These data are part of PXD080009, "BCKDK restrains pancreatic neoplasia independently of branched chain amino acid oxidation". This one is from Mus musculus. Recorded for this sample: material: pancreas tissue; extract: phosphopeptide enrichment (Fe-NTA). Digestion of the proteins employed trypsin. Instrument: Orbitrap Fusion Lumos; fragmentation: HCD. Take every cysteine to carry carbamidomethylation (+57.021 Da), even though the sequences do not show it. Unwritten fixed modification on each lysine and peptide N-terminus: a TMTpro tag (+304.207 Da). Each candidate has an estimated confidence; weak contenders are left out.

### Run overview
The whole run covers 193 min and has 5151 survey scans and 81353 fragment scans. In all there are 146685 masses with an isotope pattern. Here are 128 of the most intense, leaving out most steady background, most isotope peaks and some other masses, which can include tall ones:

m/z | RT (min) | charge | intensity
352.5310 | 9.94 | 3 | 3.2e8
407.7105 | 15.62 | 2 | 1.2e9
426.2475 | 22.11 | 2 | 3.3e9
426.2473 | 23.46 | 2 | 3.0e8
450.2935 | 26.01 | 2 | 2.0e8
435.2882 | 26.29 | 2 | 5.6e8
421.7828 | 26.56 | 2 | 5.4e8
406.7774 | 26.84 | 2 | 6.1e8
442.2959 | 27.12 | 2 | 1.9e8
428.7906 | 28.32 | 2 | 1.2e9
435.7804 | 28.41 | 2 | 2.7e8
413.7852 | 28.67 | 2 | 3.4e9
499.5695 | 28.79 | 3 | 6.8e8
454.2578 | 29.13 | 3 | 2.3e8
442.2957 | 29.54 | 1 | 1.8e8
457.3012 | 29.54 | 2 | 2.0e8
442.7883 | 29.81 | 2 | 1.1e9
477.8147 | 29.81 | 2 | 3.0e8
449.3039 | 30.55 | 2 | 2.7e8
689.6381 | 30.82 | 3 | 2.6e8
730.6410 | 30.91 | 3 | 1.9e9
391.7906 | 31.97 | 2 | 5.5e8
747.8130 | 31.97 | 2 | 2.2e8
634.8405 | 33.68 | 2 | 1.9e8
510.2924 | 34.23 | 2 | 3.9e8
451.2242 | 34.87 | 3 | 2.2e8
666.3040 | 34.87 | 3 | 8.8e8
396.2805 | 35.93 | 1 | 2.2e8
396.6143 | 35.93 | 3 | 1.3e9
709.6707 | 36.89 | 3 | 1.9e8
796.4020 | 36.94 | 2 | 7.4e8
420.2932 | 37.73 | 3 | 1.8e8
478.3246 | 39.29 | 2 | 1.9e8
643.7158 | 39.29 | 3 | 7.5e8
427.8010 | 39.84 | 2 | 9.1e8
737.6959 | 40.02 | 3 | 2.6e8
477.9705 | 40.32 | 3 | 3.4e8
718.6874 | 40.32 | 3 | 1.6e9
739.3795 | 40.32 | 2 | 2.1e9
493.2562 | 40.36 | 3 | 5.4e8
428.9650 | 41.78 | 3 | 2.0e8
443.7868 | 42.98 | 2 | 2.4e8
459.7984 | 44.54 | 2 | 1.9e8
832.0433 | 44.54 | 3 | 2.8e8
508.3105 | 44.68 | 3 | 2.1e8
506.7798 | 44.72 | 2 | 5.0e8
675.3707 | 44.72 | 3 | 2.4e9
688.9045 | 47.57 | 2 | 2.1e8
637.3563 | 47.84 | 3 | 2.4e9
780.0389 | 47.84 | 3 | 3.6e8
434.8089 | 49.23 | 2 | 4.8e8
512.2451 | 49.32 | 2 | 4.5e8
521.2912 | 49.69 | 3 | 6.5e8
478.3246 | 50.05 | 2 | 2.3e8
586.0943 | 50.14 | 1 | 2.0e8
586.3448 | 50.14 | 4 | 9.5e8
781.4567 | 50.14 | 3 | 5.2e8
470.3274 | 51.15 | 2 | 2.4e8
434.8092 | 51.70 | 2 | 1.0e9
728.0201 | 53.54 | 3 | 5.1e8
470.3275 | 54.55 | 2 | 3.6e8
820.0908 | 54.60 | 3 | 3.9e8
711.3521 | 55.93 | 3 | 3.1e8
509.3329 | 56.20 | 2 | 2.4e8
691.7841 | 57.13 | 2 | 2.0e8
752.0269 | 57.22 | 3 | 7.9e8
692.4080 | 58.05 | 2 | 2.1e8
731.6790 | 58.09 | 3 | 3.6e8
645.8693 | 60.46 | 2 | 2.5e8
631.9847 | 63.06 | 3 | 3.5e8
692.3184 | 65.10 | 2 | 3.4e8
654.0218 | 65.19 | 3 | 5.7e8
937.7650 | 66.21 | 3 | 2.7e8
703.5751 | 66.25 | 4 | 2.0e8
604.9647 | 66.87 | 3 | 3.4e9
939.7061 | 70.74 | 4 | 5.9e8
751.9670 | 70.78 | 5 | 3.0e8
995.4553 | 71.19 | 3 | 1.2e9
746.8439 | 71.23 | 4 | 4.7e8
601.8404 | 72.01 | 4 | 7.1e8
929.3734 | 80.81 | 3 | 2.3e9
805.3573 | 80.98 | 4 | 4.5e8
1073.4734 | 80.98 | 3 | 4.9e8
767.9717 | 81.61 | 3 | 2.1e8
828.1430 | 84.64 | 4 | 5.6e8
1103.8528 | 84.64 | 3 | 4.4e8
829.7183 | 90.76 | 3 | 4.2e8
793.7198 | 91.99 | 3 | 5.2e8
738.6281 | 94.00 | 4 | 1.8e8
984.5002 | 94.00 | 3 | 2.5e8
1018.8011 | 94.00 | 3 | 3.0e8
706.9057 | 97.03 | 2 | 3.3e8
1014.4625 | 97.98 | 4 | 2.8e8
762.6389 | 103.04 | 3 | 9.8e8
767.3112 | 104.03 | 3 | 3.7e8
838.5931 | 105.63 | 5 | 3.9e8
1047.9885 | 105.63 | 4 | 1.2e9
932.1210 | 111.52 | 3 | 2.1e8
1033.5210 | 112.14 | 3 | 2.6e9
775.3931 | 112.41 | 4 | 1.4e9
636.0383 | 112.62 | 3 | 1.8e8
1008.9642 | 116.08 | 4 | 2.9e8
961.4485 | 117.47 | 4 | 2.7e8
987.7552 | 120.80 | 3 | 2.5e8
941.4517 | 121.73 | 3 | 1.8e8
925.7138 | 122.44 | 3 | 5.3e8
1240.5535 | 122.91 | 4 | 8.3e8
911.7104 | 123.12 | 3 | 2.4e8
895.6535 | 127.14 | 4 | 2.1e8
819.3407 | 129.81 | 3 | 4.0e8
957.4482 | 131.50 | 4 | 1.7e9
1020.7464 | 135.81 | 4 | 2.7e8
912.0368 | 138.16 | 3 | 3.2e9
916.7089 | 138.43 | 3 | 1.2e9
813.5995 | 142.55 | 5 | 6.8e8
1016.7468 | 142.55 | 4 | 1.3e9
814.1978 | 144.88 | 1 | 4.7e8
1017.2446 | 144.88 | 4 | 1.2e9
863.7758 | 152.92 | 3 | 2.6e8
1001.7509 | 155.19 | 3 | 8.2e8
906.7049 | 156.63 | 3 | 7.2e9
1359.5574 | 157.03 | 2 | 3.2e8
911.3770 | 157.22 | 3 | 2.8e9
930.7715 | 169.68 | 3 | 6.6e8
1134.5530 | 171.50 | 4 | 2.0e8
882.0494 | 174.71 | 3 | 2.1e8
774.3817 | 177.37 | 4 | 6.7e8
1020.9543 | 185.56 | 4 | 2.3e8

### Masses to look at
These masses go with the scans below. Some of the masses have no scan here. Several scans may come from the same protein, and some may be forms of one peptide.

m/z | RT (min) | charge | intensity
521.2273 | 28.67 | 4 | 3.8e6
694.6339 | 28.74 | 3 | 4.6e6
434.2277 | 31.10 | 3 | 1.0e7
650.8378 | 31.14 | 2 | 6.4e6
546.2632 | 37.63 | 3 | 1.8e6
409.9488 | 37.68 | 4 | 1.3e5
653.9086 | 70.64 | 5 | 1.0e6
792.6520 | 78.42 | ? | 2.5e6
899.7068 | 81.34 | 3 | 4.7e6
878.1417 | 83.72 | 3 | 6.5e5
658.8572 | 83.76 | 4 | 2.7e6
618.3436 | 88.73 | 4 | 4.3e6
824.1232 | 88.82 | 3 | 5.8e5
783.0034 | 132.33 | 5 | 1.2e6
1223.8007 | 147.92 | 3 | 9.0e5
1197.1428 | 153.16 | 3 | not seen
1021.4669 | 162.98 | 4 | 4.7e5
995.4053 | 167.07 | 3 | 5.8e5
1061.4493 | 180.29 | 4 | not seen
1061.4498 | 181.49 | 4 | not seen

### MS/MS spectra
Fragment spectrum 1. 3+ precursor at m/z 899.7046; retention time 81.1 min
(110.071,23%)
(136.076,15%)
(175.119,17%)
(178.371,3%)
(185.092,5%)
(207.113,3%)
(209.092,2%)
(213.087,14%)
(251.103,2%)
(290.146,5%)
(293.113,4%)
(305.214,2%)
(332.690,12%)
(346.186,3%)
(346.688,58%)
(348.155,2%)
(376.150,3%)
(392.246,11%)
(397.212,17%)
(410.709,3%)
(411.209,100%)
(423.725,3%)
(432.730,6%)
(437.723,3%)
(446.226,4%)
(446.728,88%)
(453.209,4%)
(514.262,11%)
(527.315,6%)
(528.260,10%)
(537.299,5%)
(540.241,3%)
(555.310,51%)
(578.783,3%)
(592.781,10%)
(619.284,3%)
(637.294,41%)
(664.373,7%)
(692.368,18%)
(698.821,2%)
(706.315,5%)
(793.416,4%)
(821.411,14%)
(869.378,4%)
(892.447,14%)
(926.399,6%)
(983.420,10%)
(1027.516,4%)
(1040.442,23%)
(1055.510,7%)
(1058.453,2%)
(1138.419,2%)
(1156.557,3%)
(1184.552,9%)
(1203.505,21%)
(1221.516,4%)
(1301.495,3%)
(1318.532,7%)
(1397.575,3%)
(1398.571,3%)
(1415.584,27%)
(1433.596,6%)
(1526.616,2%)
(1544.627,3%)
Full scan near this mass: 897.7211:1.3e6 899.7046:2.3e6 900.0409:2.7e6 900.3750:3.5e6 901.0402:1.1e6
Peptide call: SYHEAYEPDYGGGYS[+79.9663]PSYDR - 0.99
Source protein: Tight junction protein 2 (Tjp2, Q9Z0U1)
Peak identities: y1 = 175.119 | y2 = 290.146 | y3 = 453.209 | y4 = 540.241 | y5 = 637.294 | y10 = 1138.419 | b1 = 392.246 | b2 = 555.310 | b3 = 692.368 | b3++ = 346.688 | b4 = 821.411 | b4++ = 411.209 | b5 = 892.447 | b5++ = 446.728 | b6 = 1055.510 | b6++ = 528.260 | b7 = 1184.552 | b7++ = 592.781 | b9++ = 698.821 | y5-H2O = 619.284 | y6-H3PO4 = 706.315 | y7-H3PO4 = 869.378 | y8-H3PO4 = 926.399 | y9-H3PO4 = 983.420 | y10-H3PO4 = 1040.442 | y11-H3PO4 = 1203.505 | y12-H3PO4 = 1318.532 | y13-H3PO4 = 1415.584 | y14-H3PO4 = 1544.627 | b2-H2O = 537.299 | b5-H2O++ = 437.723 | a2 = 527.315 | a3 = 664.373 | a4 = 793.416 | a6 = 1027.516 | a7 = 1156.557 | int PS = 185.092 | int PD = 213.087 | int SY = 251.103 | int YE = 293.113 | int PSY = 348.155 | int PDY = 376.150 | immonium H = 110.071 | immonium Y = 136.076 | tag ion = 305.214

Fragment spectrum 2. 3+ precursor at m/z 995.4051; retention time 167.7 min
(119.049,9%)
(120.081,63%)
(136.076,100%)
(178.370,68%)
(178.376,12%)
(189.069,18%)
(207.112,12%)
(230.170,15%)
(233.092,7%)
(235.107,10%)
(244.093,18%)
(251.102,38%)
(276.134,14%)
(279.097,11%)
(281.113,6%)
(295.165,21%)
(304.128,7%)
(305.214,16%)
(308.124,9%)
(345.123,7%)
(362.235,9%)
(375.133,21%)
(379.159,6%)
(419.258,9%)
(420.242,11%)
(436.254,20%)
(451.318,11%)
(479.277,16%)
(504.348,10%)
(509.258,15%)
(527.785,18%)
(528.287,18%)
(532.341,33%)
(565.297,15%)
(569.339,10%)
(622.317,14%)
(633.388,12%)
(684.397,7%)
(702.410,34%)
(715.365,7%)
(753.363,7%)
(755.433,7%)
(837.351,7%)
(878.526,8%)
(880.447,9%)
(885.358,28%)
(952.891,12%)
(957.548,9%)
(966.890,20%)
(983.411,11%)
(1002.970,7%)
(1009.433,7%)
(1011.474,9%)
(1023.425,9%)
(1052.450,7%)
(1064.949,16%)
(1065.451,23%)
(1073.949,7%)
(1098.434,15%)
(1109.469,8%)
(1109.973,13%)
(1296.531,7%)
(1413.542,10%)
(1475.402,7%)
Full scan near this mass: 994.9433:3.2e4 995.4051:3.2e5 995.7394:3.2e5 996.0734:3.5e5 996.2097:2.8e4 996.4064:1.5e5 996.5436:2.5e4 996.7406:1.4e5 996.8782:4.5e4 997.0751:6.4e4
Peptide call: MEGMDDDAEDRMS[+79.9663]YLTAMGADYL - 0.99
Source protein: Tight junction protein 2 (Tjp2, Q9Z0U1)
Peak identities: y2 = 295.165 | b1 = 436.254 | b2 = 565.297 | b3 = 622.317 | b4 = 753.363 | b6 = 983.411 | b7 = 1098.434 | b10 = 1413.542 | b13-H3PO4++ = 885.358 | b14-H3PO4++ = 966.890 | b15-H3PO4++ = 1023.425 | b16-H3PO4++ = 1073.949 | b17-H3PO4++ = 1109.469 | b21-H3PO4++ = 1296.531 | int GAD = 244.093 | int MGAD = 375.133 | immonium Y = 136.076 | tag ion = 305.214 | b17-H3PO4++ isotope = 1109.973

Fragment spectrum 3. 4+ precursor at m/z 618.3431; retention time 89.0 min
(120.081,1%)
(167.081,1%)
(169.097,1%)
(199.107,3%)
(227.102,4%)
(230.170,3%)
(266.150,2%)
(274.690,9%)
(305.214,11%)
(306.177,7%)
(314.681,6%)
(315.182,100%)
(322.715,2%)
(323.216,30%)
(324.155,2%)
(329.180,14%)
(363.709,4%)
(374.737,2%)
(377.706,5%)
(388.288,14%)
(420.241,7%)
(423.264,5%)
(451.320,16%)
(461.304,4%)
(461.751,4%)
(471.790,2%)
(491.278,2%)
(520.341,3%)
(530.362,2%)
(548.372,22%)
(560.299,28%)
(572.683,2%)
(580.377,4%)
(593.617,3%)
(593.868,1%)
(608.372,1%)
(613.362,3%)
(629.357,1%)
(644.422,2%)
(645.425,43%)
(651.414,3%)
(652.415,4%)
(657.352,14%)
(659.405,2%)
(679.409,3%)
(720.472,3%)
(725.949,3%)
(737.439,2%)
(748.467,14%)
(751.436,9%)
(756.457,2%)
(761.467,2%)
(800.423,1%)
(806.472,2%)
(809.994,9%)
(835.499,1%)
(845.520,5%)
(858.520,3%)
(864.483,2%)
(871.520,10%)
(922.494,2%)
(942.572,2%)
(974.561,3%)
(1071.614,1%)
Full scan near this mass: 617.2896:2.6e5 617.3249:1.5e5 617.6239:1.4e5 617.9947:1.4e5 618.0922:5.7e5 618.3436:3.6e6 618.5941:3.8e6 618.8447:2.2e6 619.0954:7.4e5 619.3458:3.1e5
Peptide call: DAS[+79.9663]PPPAFKPEPPK - 0.99
Source protein: Tight junction protein 2 (Tjp2, Q9Z0U1)
Peak identities: y1 = 451.320 | y2 = 548.372 | y2++ = 274.690 | y3 = 645.425 | y3++ = 323.216 | y5 = 871.520 | y6++ = 652.415 | y7++ = 725.949 | y8++ = 761.467 | y9++ = 809.994 | y10++ = 858.520 | y10+++ = 572.683 | b1 = 420.241 | b2 = 491.278 | b9++ = 800.423 | y2-H2O = 530.362 | y4-H2O = 756.457 | b3-H3PO4 = 560.299 | b4-H3PO4 = 657.352 | b7-H3PO4 = 922.494 | b9-H3PO4++ = 751.436 | b11-H3PO4++ = 864.483 | int PA = 169.097 | int PE-CO = 199.107 | int PE = 227.102 | int PPA = 266.150 | int PEP = 324.155 | int FK = 580.377 | int AFK = 651.414 | int KPE = 659.405 | int PAFK = 748.467 | int FKPE = 806.472 | int PPAFK = 845.520 | int PPPAFK = 942.572 | int PAFKPE = 974.561 | immonium F = 120.081 | tag ion = 305.214

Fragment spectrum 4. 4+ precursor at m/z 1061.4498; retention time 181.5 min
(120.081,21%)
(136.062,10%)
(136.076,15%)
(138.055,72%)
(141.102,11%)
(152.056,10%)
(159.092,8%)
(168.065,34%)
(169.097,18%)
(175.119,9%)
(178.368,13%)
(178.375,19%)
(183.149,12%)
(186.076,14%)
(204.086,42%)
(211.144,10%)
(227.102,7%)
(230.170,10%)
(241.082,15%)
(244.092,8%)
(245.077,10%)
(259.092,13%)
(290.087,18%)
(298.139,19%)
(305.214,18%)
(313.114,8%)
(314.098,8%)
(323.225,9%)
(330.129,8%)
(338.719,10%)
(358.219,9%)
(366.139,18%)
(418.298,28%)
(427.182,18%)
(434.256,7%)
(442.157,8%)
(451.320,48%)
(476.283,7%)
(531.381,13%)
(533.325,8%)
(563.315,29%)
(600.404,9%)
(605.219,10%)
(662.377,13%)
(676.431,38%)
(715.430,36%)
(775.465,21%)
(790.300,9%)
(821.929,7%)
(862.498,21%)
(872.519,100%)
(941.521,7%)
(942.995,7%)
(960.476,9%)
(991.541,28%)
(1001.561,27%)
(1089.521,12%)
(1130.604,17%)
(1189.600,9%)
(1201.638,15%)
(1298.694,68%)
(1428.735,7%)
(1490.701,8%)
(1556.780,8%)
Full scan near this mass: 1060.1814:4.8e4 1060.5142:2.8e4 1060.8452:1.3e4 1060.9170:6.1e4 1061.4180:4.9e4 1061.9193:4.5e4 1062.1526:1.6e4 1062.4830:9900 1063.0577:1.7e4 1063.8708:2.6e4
Peptide call: LIS[+79.9663]DFEDT[+79.9663]DGEGGAYT[+79.9663]DNELEEPAEEPLVSSITR - 0.50; alternatively LIS[+79.9663]DFEDT[+79.9663]DGEGGAY[+79.9663]TDNELEEPAEEPLVSSITR - 0.30; alternatively LIS[+79.9663]DFEDTDGEGGAY[+79.9663]T[+79.9663]DNELEEPAEEPLVSSITR - 0.20
Source protein: Tight junction protein 2 (Tjp2, Q9Z0U1)
Peak identities (top candidate): y1 = 175.119 | y4 = 476.283 | y5 = 563.315 | y6 = 662.377 | y7 = 775.465 | y8 = 872.519 | y9 = 1001.561 | y10 = 1130.604 | y11 = 1201.638 | y12 = 1298.694 | y14 = 1556.780 | b1 = 418.298 | b2 = 531.381 | b5 = 960.476 | b6 = 1089.521 | b3-H3PO4 = 600.404 | b4-H3PO4 = 715.430 | b5-H3PO4 = 862.498 | b6-H3PO4 = 991.541 | int PA-CO = 141.102 | int PA = 169.097 | int PL-CO = 183.149 | int PL = 211.144 | int EP = 227.102 | int EE-H2O = 241.082 | int NE = 244.092 | int ED = 245.077 | int EE = 259.092 | int EPA = 298.139 | int AEE = 330.129 | int EEPA = 427.182 | immonium F = 120.081 | immonium Y = 136.076 | tag ion = 305.214

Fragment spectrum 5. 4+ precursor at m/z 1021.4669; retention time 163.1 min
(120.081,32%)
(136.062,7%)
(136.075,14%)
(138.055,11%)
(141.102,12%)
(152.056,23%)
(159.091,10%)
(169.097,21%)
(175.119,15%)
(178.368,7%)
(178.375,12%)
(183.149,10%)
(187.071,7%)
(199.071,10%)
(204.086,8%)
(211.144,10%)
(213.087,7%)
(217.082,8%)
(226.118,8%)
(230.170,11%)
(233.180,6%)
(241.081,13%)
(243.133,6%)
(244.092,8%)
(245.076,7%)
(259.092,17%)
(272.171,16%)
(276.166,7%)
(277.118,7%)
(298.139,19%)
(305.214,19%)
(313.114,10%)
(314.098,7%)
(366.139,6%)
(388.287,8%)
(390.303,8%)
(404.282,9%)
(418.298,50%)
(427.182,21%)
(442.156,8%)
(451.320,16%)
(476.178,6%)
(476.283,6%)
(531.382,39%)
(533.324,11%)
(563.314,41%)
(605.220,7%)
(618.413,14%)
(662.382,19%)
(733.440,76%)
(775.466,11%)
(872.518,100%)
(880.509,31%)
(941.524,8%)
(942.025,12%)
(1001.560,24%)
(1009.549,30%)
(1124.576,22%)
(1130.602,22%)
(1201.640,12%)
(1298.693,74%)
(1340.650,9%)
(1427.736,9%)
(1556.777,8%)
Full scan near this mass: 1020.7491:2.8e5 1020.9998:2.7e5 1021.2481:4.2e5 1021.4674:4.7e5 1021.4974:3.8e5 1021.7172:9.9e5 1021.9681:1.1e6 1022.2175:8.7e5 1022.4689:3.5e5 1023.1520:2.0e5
Peptide call: LISDFEDTDGEGGAYT[+79.9663]DNELEEPAEEPLVSSITR - 0.70; alternatively LISDFEDTDGEGGAY[+79.9663]TDNELEEPAEEPLVSSITR - 0.20; alternatively LISDFEDT[+79.9663]DGEGGAYTDNELEEPAEEPLVSSITR - 0.10
Source protein: Tight junction protein 2 (Tjp2, Q9Z0U1)
Peak identities (top candidate): y1 = 175.119 | y2 = 276.166 | y4 = 476.283 | y5 = 563.314 | y6 = 662.382 | y7 = 775.466 | y8 = 872.518 | y9 = 1001.560 | y10 = 1130.602 | y11 = 1201.640 | y12 = 1298.693 | y13 = 1427.736 | y14 = 1556.777 | b1 = 418.298 | b2 = 531.382 | b3 = 618.413 | b4 = 733.440 | b5 = 880.509 | b6 = 1009.549 | b7 = 1124.576 | b9 = 1340.650 | a1 = 390.303 | int PA-CO = 141.102 | int PA = 169.097 | int PL-CO = 183.149 | int GE = 187.071 | int DT-H2O = 199.071 | int PL = 211.144 | int DT = 217.082 | int EE-H2O = 241.081 | int EL = 243.133 | int NE = 244.092 | int ED = 245.076 | int EE = 259.092 | int FE = 277.118 | int EPA = 298.139 | int EEPA = 427.182 | immonium F = 120.081 | immonium Y = 136.075 | tag ion = 305.214

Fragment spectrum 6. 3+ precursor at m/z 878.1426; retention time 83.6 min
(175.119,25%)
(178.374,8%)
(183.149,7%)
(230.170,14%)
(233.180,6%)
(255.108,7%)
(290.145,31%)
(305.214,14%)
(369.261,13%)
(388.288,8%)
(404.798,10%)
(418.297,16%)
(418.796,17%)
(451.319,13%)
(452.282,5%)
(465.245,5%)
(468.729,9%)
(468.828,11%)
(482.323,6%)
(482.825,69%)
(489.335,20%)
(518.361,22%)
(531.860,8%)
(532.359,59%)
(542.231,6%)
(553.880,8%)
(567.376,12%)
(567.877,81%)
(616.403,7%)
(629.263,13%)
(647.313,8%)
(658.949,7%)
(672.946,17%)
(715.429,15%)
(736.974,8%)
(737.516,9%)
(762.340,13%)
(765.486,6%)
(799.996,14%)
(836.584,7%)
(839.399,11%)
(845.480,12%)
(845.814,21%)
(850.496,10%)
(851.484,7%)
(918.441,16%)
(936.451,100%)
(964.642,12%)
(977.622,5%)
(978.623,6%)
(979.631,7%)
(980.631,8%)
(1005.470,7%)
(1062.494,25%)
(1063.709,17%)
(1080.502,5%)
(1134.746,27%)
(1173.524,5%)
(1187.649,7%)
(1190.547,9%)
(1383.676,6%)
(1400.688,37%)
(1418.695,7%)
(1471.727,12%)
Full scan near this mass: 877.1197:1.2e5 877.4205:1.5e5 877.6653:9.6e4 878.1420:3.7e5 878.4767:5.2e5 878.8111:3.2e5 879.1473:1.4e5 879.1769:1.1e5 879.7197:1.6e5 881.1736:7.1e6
Peptide call: KVQVAPLQGS[+79.9663]PPLSHDDR - 0.99
Source protein: Tight junction protein 2 (Tjp2, Q9Z0U1)
Peak identities: y1 = 175.119 | y2 = 290.145 | y4 = 542.231 | y5 = 629.263 | y7 = 839.399 | y8 = 936.451 | y8++ = 468.729 | b1 = 737.516 | b1++ = 369.261 | b2 = 836.584 | b2++ = 418.796 | b3 = 964.642 | b3++ = 482.825 | b4 = 1063.709 | b4++ = 532.359 | b5 = 1134.746 | b5++ = 567.877 | b6++ = 616.403 | b7++ = 672.946 | b8++ = 736.974 | b9++ = 765.486 | y8-H2O = 918.441 | y9-H3PO4 = 1005.470 | y10-H3PO4 = 1062.494 | y11-H3PO4 = 1190.547 | y13-H3PO4 = 1400.688 | y14-H3PO4 = 1471.727 | b10-H3PO4++ = 799.996 | precursor-H3PO4+++ = 845.480 | int PPLSHD = 647.313 | tag ion = 305.214 | precursor-H3PO4+++ isotope = 845.814

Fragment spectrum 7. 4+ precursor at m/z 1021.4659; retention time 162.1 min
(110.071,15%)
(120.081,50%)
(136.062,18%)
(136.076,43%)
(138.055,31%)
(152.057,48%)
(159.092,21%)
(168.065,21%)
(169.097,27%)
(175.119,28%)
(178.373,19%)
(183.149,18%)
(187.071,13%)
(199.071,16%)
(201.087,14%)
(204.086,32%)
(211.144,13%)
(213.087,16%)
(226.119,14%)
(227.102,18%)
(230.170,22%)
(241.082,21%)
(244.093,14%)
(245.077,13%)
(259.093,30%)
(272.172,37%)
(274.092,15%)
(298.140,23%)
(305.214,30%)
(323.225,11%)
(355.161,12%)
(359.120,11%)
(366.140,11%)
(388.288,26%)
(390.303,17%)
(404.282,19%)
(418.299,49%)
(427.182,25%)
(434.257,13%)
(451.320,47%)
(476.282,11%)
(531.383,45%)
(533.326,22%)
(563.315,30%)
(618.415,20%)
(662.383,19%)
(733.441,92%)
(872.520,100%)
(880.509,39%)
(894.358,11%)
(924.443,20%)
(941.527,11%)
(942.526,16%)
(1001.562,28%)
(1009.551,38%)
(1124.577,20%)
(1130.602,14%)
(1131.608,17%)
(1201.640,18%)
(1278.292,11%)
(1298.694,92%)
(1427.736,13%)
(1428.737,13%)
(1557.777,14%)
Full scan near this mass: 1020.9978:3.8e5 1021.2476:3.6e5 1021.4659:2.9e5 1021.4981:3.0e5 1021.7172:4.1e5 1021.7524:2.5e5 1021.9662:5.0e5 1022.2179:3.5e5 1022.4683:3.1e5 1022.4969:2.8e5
Peptide call: LISDFEDT[+79.9663]DGEGGAYTDNELEEPAEEPLVSSITR - 0.55; alternatively LISDFEDTDGEGGAYT[+79.9663]DNELEEPAEEPLVSSITR - 0.25; alternatively LISDFEDTDGEGGAY[+79.9663]TDNELEEPAEEPLVSSITR - 0.20
Source protein: Tight junction protein 2 (Tjp2, Q9Z0U1)
Peak identities (top candidate): y1 = 175.119 | y4 = 476.282 | y5 = 563.315 | y6 = 662.383 | y8 = 872.520 | y9 = 1001.562 | y10 = 1130.602 | y11 = 1201.640 | y12 = 1298.694 | y13 = 1427.736 | b1 = 418.299 | b2 = 531.383 | b3 = 618.415 | b4 = 733.441 | b5 = 880.509 | b6 = 1009.551 | b7 = 1124.577 | a1 = 390.303 | int PA = 169.097 | int PL-CO = 183.149 | int GE = 187.071 | int AE = 201.087 | int PL = 211.144 | int EP = 227.102 | int EE-H2O = 241.082 | int NE = 244.093 | int ED = 245.077 | int EE = 259.093 | int EPA = 298.140 | int DNE = 359.120 | int EEPA = 427.182 | immonium F = 120.081 | immonium Y = 136.076 | tag ion = 305.214 | y10 isotope = 1131.608 | y13 isotope = 1428.737

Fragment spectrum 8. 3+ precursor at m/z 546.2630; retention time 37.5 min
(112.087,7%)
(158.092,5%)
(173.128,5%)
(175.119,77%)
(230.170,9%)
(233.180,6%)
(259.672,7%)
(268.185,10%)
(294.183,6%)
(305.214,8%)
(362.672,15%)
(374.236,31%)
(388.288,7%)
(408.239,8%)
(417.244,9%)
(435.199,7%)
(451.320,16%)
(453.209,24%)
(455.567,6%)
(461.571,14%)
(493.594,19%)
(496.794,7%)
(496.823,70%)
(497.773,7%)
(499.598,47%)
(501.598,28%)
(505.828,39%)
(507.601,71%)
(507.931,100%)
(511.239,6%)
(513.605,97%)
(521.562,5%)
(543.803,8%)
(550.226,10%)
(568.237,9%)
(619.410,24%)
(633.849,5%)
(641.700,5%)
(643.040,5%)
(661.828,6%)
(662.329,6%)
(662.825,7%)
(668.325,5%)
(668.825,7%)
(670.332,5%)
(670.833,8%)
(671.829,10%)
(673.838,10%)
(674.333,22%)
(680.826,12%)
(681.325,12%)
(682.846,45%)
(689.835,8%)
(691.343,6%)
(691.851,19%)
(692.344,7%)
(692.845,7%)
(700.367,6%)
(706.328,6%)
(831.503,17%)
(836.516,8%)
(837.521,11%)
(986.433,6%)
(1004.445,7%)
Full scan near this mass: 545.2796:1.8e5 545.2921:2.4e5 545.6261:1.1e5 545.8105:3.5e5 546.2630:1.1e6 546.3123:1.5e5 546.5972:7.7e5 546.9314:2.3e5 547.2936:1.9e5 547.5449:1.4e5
Peptide call: GRS[+79.9663]IDRDYDR - 0.99
Source protein: Tight junction protein 2 (Tjp2, Q9Z0U1)
Peak identities: y1 = 175.119 | y3 = 453.209 | y4 = 568.237 | y5++ = 362.672 | b2++ = 259.672 | y1-NH3 = 158.092 | y3-H2O = 435.199 | y4-H2O = 550.226 | y5-H2O = 706.328 | y8-H3PO4++ = 511.239 | b3-H3PO4++ = 294.183 | b5-H3PO4++ = 408.239 | b7-H3PO4++ = 543.803 | b9-H3PO4++ = 682.846 | precursor-H3PO4+++ = 513.605 | immonium R-NH3 = 112.087 | tag ion = 305.214

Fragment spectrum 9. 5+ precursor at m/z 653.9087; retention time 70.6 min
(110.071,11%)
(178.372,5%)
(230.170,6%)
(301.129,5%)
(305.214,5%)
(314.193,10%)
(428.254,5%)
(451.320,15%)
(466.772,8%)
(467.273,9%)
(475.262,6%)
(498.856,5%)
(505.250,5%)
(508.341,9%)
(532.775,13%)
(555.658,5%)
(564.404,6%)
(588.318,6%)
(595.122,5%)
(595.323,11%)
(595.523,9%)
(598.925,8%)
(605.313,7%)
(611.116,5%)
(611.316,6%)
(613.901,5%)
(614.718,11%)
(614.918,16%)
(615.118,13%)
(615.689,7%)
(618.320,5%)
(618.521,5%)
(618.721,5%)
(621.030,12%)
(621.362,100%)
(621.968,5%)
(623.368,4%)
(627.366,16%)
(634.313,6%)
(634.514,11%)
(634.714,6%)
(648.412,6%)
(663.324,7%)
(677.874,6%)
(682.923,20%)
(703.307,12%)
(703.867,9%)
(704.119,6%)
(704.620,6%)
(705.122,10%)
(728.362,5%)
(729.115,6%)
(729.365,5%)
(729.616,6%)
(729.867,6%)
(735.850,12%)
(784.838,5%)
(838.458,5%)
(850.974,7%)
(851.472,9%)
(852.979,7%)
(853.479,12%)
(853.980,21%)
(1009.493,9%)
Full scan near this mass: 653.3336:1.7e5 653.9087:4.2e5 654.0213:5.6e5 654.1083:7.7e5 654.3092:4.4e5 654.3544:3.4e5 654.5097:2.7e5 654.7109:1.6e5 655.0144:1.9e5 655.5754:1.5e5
Peptide call: RQQYS[+79.9663]DQDYHS[+79.9663]S[+79.9663]TEKLK - 0.75; alternatively RQQYS[+79.9663]DQDYHS[+79.9663]ST[+79.9663]EKLK - 0.10
Source protein: Tight junction protein 2 (Tjp2, Q9Z0U1)
Peak identities (top candidate): y1 = 451.320 | y2 = 564.404 | y3++ = 498.856 | y5++ = 613.901 | b8++ = 703.307 | b9++ = 784.838 | y6-H3PO4++ = 648.412 | b5-H3PO4++ = 475.262 | b6-H3PO4++ = 532.775 | b9-H3PO4++ = 735.850 | precursor-H3PO4^5 = 634.313 | immonium H = 110.071 | tag ion = 305.214 | precursor-H3PO4^5 isotope = 634.514 | precursor-H3PO4^5 2nd isotope = 634.714

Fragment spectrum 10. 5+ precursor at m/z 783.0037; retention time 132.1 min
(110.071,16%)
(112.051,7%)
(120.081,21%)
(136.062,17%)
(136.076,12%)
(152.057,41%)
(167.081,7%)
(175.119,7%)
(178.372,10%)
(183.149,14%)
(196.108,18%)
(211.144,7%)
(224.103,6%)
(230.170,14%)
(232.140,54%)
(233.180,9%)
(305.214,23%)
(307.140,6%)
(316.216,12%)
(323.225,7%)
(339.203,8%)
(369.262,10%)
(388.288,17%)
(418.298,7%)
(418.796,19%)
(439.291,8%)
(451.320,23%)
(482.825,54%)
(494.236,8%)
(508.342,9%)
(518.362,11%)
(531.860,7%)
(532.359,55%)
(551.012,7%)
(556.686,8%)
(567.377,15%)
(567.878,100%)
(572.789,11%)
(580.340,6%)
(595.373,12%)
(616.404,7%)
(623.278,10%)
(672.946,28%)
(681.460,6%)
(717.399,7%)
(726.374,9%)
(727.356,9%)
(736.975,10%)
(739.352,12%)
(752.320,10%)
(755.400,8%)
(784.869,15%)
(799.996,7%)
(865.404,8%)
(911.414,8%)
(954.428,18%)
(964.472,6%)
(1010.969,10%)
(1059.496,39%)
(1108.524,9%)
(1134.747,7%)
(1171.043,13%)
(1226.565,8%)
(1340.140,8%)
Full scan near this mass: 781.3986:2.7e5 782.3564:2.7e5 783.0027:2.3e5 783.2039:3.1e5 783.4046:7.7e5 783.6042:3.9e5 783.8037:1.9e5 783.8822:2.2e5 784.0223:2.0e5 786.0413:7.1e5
Relative to scan 6, the neutral mass is about 1278.58 Da heavier. The peaks in common include scan 6's b3++, b4++, b5, b5++, b6++, b7++, b8++ and y1.
Peptide call: KVQVAPLQGS[+79.9663]PPLSHDDRGFEVIEEFDGR - 0.99
Source protein: Tight junction protein 2 (Tjp2, Q9Z0U1)
Peak identities: y1 = 175.119 | y2 = 232.140 | y4 = 494.236 | y5 = 623.278 | y6 = 752.320 | y7 = 865.404 | y8 = 964.472 | y12++ = 727.356 | y13++ = 784.869 | y16++ = 954.428 | y17++ = 1010.969 | y18++ = 1059.496 | b1++ = 369.262 | b2++ = 418.796 | b3++ = 482.825 | b4++ = 532.359 | b5 = 1134.747 | b5++ = 567.878 | b6++ = 616.404 | b7++ = 672.946 | b8++ = 736.975 | y21-H3PO4++ = 1171.043 | y24-H3PO4++ = 1340.140 | b10-H3PO4++ = 799.996 | int PL-CO = 183.149 | int PL = 211.144 | int PLQ = 339.203 | immonium H = 110.071 | immonium F = 120.081 | tag ion = 305.214

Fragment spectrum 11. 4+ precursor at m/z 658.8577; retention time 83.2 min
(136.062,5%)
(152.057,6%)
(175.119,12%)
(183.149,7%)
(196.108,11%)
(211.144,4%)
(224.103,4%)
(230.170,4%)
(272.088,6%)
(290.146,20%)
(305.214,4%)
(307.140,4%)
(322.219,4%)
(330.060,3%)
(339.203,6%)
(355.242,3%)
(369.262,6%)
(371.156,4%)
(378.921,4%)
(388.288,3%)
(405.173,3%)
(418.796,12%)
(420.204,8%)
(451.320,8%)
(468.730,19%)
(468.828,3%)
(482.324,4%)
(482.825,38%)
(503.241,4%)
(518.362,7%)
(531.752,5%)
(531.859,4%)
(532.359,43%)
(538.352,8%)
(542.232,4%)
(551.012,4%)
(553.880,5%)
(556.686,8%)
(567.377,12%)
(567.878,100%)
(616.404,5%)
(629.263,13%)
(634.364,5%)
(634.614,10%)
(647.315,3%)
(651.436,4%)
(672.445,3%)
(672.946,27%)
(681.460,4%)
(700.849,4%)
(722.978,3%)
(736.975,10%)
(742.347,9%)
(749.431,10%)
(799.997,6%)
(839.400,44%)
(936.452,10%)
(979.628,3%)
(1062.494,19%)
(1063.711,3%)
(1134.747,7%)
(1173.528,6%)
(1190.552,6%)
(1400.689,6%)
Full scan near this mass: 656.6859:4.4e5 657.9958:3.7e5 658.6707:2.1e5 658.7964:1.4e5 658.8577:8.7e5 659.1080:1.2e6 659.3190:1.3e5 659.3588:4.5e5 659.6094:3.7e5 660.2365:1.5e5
Same neutral mass as scan 6, at another charge and at about the same time. Shared peaks include scan 6's b8++, y1, y2, y4, y5, y7, y8 and y8++.
Peptide call: KVQVAPLQGS[+79.9663]PPLSHDDR - 0.99
Source protein: Tight junction protein 2 (Tjp2, Q9Z0U1)
Peak identities: y1 = 175.119 | y2 = 290.146 | y3 = 405.173 | y4 = 542.232 | y5 = 629.263 | y6 = 742.347 | y7 = 839.400 | y7++ = 420.204 | y8 = 936.452 | y8++ = 468.730 | b1++ = 369.262 | b2++ = 418.796 | b3++ = 482.825 | b4 = 1063.711 | b4++ = 532.359 | b5 = 1134.747 | b5++ = 567.878 | b6++ = 616.404 | b7++ = 672.946 | b8++ = 736.975 | y9-H3PO4++ = 503.241 | y10-H3PO4 = 1062.494 | y10-H3PO4++ = 531.752 | y11-H3PO4 = 1190.552 | y13-H3PO4 = 1400.689 | y13-H3PO4++ = 700.849 | b10-H3PO4++ = 799.997 | precursor-H3PO4++++ = 634.364 | int PL-CO = 183.149 | int PL = 211.144 | int PLQ = 339.203 | int PPLSHD = 647.315 | tag ion = 305.214 | precursor-H3PO4++++ isotope = 634.614

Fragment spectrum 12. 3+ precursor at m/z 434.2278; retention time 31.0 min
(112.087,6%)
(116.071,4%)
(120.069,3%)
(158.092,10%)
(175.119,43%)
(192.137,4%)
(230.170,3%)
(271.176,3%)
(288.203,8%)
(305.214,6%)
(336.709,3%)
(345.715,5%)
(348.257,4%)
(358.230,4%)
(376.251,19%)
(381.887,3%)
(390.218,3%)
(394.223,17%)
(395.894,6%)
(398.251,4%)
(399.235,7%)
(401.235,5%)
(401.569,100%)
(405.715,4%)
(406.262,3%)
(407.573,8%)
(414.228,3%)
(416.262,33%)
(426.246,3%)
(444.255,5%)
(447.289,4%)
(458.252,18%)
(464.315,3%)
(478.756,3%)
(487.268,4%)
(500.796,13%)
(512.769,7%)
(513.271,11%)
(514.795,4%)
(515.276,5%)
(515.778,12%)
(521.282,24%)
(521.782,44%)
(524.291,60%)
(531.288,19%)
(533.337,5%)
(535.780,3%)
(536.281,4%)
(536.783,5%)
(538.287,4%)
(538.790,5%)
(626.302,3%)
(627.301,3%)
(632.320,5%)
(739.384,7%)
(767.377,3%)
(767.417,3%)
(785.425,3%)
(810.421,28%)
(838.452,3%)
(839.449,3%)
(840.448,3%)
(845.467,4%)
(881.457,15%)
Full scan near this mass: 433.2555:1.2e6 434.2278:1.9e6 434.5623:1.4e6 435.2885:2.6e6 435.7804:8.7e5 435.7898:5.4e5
Peptide call: AAS[+79.9663]RDQLR - 0.99
Source protein: Tight junction protein 2 (Tjp2, Q9Z0U1)
Peak identities: y1 = 175.119 | y2 = 288.203 | y3 = 416.262 | y4 = 531.288 | b1 = 376.251 | b2 = 447.289 | y1-NH3 = 158.092 | y2-NH3 = 271.176 | y3-H2O = 398.251 | y3-NH3 = 399.235 | y7-H3PO4++ = 414.228 | b4-H3PO4++ = 336.709 | b5-H3PO4++ = 394.223 | b6-H3PO4++ = 458.252 | b7-H3PO4++ = 514.795 | a1 = 348.257 | precursor-H3PO4+++ = 401.569 | immonium R-NH3 = 112.087 | tag ion = 305.214

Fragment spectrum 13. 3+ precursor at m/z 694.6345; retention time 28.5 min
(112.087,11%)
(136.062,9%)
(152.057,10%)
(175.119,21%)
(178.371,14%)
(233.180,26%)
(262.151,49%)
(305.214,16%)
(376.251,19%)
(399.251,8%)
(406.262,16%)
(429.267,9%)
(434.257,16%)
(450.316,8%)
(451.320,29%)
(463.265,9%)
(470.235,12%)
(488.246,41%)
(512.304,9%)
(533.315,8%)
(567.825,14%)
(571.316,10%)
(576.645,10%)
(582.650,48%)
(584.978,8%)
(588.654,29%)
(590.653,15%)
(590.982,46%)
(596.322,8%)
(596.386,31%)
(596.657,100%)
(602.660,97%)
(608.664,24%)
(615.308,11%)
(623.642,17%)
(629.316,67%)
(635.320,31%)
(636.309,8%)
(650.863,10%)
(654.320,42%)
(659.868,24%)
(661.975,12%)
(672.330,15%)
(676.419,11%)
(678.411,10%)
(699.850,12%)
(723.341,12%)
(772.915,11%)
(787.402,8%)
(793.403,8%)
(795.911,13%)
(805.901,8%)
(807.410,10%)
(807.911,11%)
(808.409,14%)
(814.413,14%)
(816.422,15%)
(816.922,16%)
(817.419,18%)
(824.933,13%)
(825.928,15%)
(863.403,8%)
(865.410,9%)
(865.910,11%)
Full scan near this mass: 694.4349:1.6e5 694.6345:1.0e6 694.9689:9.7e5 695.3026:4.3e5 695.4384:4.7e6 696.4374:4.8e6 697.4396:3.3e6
Peptide call: EHLRS[+79.9663]RS[+79.9663]PS[+79.9663]PESR - 0.90
Source protein: Tight junction protein 2 (Tjp2, Q9Z0U1)
Peak identities: y1 = 175.119 | y2 = 262.151 | y4 = 488.246 | b1 = 434.257 | b2 = 571.316 | y4-H2O = 470.235 | y6-H3PO4 = 654.320 | b6-H3PO4++ = 533.315 | a1 = 406.262 | precursor-H3PO4+++ = 661.975 | immonium R-NH3 = 112.087 | tag ion = 305.214

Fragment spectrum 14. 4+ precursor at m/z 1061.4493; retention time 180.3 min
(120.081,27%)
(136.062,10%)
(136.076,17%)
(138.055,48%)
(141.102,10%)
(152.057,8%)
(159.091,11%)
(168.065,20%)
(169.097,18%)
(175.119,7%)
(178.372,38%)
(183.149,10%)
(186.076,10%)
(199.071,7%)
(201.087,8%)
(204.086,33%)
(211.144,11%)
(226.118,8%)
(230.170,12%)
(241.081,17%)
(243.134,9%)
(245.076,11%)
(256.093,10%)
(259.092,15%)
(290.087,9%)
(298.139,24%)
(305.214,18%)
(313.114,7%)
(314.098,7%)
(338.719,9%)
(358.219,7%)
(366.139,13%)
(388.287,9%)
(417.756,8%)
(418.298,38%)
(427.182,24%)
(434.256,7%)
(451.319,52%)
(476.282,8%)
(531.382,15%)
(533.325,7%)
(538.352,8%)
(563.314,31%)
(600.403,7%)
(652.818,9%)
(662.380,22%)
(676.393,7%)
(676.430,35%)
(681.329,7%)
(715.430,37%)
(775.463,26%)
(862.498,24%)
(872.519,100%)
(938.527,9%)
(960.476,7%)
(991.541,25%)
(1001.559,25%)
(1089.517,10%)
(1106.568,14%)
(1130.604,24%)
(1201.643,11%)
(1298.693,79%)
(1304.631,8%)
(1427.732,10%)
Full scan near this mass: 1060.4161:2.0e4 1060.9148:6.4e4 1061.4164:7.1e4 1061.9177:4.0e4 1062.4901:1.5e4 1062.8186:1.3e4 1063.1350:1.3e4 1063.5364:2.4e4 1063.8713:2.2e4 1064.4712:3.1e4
Peptide call: LIS[+79.9663]DFEDT[+79.9663]DGEGGAYT[+79.9663]DNELEEPAEEPLVSSITR - 0.45; alternatively LIS[+79.9663]DFEDT[+79.9663]DGEGGAY[+79.9663]TDNELEEPAEEPLVSSITR - 0.25; alternatively LIS[+79.9663]DFEDTDGEGGAY[+79.9663]T[+79.9663]DNELEEPAEEPLVSSITR - 0.25
Source protein: Tight junction protein 2 (Tjp2, Q9Z0U1)
Peak identities (top candidate): y1 = 175.119 | y4 = 476.282 | y5 = 563.314 | y6 = 662.380 | y7 = 775.463 | y8 = 872.519 | y9 = 1001.559 | y10 = 1130.604 | y11 = 1201.643 | y12 = 1298.693 | y13 = 1427.732 | b1 = 418.298 | b2 = 531.382 | b5 = 960.476 | b6 = 1089.517 | b3-H3PO4 = 600.403 | b4-H3PO4 = 715.430 | b5-H3PO4 = 862.498 | b6-H3PO4 = 991.541 | b7-H3PO4 = 1106.568 | int PA-CO = 141.102 | int PA = 169.097 | int PL-CO = 183.149 | int AE = 201.087 | int PL = 211.144 | int EE-H2O = 241.081 | int EL = 243.134 | int ED = 245.076 | int EE = 259.092 | int EPA = 298.139 | int EEPA = 427.182 | immonium F = 120.081 | immonium Y = 136.076 | tag ion = 305.214

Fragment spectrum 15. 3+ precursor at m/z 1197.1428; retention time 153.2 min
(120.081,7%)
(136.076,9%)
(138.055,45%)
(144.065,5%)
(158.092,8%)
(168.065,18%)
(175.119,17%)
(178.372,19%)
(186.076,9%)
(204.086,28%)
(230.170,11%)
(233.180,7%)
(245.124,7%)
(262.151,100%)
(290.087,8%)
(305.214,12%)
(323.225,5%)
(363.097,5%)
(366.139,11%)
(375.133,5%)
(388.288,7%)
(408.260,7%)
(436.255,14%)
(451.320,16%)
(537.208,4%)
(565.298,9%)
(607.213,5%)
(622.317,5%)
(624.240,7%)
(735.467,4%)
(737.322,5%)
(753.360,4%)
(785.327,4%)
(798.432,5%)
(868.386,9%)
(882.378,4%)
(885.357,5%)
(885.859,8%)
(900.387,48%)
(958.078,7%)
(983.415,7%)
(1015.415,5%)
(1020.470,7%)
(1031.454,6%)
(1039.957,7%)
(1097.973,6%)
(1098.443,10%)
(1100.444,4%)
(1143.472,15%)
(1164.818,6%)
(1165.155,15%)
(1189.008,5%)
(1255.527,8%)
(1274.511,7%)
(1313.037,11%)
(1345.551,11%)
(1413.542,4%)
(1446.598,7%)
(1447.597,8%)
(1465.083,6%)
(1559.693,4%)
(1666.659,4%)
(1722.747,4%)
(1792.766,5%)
Against scan 2, the neutral mass is about 605.21 Da heavier. Shared peaks include that scan's b1, b2, b3, b4, b6, b7 and b10. Moved by the same mass: scan 2's y2 to 900.387 (y7 here).
Peptide call: MEGMDDDAEDRMS[+79.9663]YLTAMGADYLSCDSR - 0.99
Source protein: Tight junction protein 2 (Tjp2, Q9Z0U1)
Peak identities: y1 = 175.119 | y2 = 262.151 | y4 = 537.208 | y5 = 624.240 | y6 = 737.322 | y7 = 900.387 | y8 = 1015.415 | y10 = 1143.472 | y11 = 1274.511 | y12 = 1345.551 | y13 = 1446.598 | y14 = 1559.693 | y15 = 1722.747 | b1 = 436.255 | b2 = 565.298 | b3 = 622.317 | b4 = 753.360 | b5 = 868.386 | b6 = 983.415 | b7 = 1098.443 | b10 = 1413.542 | b11++ = 785.327 | y1-NH3 = 158.092 | y2-NH3 = 245.124 | y5-NH3 = 607.213 | y7-H2O = 882.378 | y18-H3PO4++ = 1039.957 | b13-H3PO4++ = 885.357 | a1 = 408.260 | int SCD = 363.097 | int MGAD = 375.133 | immonium Y = 136.076 | tag ion = 305.214 | b13-H3PO4++ isotope = 885.859 | y13 isotope = 1447.597

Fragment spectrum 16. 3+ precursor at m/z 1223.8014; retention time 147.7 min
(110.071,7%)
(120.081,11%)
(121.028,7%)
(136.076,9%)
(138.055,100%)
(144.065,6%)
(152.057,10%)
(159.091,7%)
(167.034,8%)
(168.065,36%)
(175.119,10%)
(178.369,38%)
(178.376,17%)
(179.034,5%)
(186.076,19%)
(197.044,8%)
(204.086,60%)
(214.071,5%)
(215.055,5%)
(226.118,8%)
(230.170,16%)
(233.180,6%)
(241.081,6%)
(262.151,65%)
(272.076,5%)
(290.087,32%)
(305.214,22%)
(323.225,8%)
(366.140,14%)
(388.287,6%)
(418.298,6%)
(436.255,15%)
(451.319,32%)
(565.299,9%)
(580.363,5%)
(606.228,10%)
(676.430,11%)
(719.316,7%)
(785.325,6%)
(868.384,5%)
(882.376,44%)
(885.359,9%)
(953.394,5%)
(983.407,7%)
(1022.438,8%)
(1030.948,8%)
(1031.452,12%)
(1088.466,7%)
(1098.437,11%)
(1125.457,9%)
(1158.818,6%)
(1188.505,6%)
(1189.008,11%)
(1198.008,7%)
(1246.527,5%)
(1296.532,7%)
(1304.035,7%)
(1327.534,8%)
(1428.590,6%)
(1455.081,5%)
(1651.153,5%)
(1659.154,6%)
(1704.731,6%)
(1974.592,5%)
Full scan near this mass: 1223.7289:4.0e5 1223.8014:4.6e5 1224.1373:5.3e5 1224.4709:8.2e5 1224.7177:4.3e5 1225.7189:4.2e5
Against scan 15, this peptide measures about 79.98 Da heavier. Recurring here: that scan's b1, b2, b5, b6, b7, b11++, y1 and y2.
Peptide call: MEGMDDDAEDRMS[+79.9663]YLTAMGADYLS[+79.9663]CDSR - 0.99
Source protein: Tight junction protein 2 (Tjp2, Q9Z0U1)
Peak identities: y1 = 175.119 | y2 = 262.151 | b1 = 436.255 | b2 = 565.299 | b5 = 868.384 | b6 = 983.407 | b7 = 1098.437 | b11++ = 785.325 | y5-H3PO4 = 606.228 | y6-H3PO4 = 719.316 | y7-H3PO4 = 882.376 | y10-H3PO4 = 1125.457 | y12-H3PO4 = 1327.534 | y13-H3PO4 = 1428.590 | y15-H3PO4 = 1704.731 | b13-H3PO4++ = 885.359 | b21-H3PO4++ = 1296.532 | immonium Y = 136.076 | tag ion = 305.214

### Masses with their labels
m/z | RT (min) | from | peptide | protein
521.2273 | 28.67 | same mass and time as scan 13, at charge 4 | EHLRS[+79.9663]RS[+79.9663]PS[+79.9663]PESR | Tjp2
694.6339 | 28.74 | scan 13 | EHLRS[+79.9663]RS[+79.9663]PS[+79.9663]PESR | Tjp2
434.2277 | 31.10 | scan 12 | AAS[+79.9663]RDQLR | Tjp2
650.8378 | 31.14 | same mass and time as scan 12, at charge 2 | AAS[+79.9663]RDQLR | Tjp2
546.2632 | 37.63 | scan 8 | GRS[+79.9663]IDRDYDR | Tjp2
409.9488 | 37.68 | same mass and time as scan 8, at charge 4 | GRS[+79.9663]IDRDYDR | Tjp2
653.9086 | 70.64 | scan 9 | RQQYS[+79.9663]DQDYHS[+79.9663]S[+79.9663]TEKLK (site uncertain) | Tjp2
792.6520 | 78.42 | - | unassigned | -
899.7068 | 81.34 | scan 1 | SYHEAYEPDYGGGYS[+79.9663]PSYDR | Tjp2
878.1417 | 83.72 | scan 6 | KVQVAPLQGS[+79.9663]PPLSHDDR | Tjp2
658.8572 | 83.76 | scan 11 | KVQVAPLQGS[+79.9663]PPLSHDDR | Tjp2
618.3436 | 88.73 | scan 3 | DAS[+79.9663]PPPAFKPEPPK | Tjp2
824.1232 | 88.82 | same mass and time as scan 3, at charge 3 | DAS[+79.9663]PPPAFKPEPPK | Tjp2
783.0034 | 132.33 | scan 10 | KVQVAPLQGS[+79.9663]PPLSHDDRGFEVIEEFDGR | Tjp2
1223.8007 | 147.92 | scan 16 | MEGMDDDAEDRMS[+79.9663]YLTAMGADYLS[+79.9663]CDSR | Tjp2
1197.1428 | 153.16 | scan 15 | MEGMDDDAEDRMS[+79.9663]YLTAMGADYLSCDSR | Tjp2
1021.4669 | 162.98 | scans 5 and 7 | LISDFEDTDGEGGAYT[+79.9663]DNELEEPAEEPLVSSITR (site uncertain) | Tjp2
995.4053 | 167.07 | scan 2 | MEGMDDDAEDRMS[+79.9663]YLTAMGADYL | Tjp2
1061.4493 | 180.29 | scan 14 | LIS[+79.9663]DFEDT[+79.9663]DGEGGAYT[+79.9663]DNELEEPAEEPLVSSITR (site uncertain) | Tjp2
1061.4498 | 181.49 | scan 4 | LIS[+79.9663]DFEDT[+79.9663]DGEGGAYT[+79.9663]DNELEEPAEEPLVSSITR (site uncertain) | Tjp2

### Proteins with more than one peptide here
- Scans 1, 2, 3, 4, 5, 6, 7, 8, 9, 10, 11, 12, 13, 14, 15 and 16: 11 peptides of Tight junction protein 2 (Tjp2, Q9Z0U1). These scans cover residues 98-126, 211-220, 225-244, 259-271, 400-416, 872-933 and 958-979 of its 1167 residues.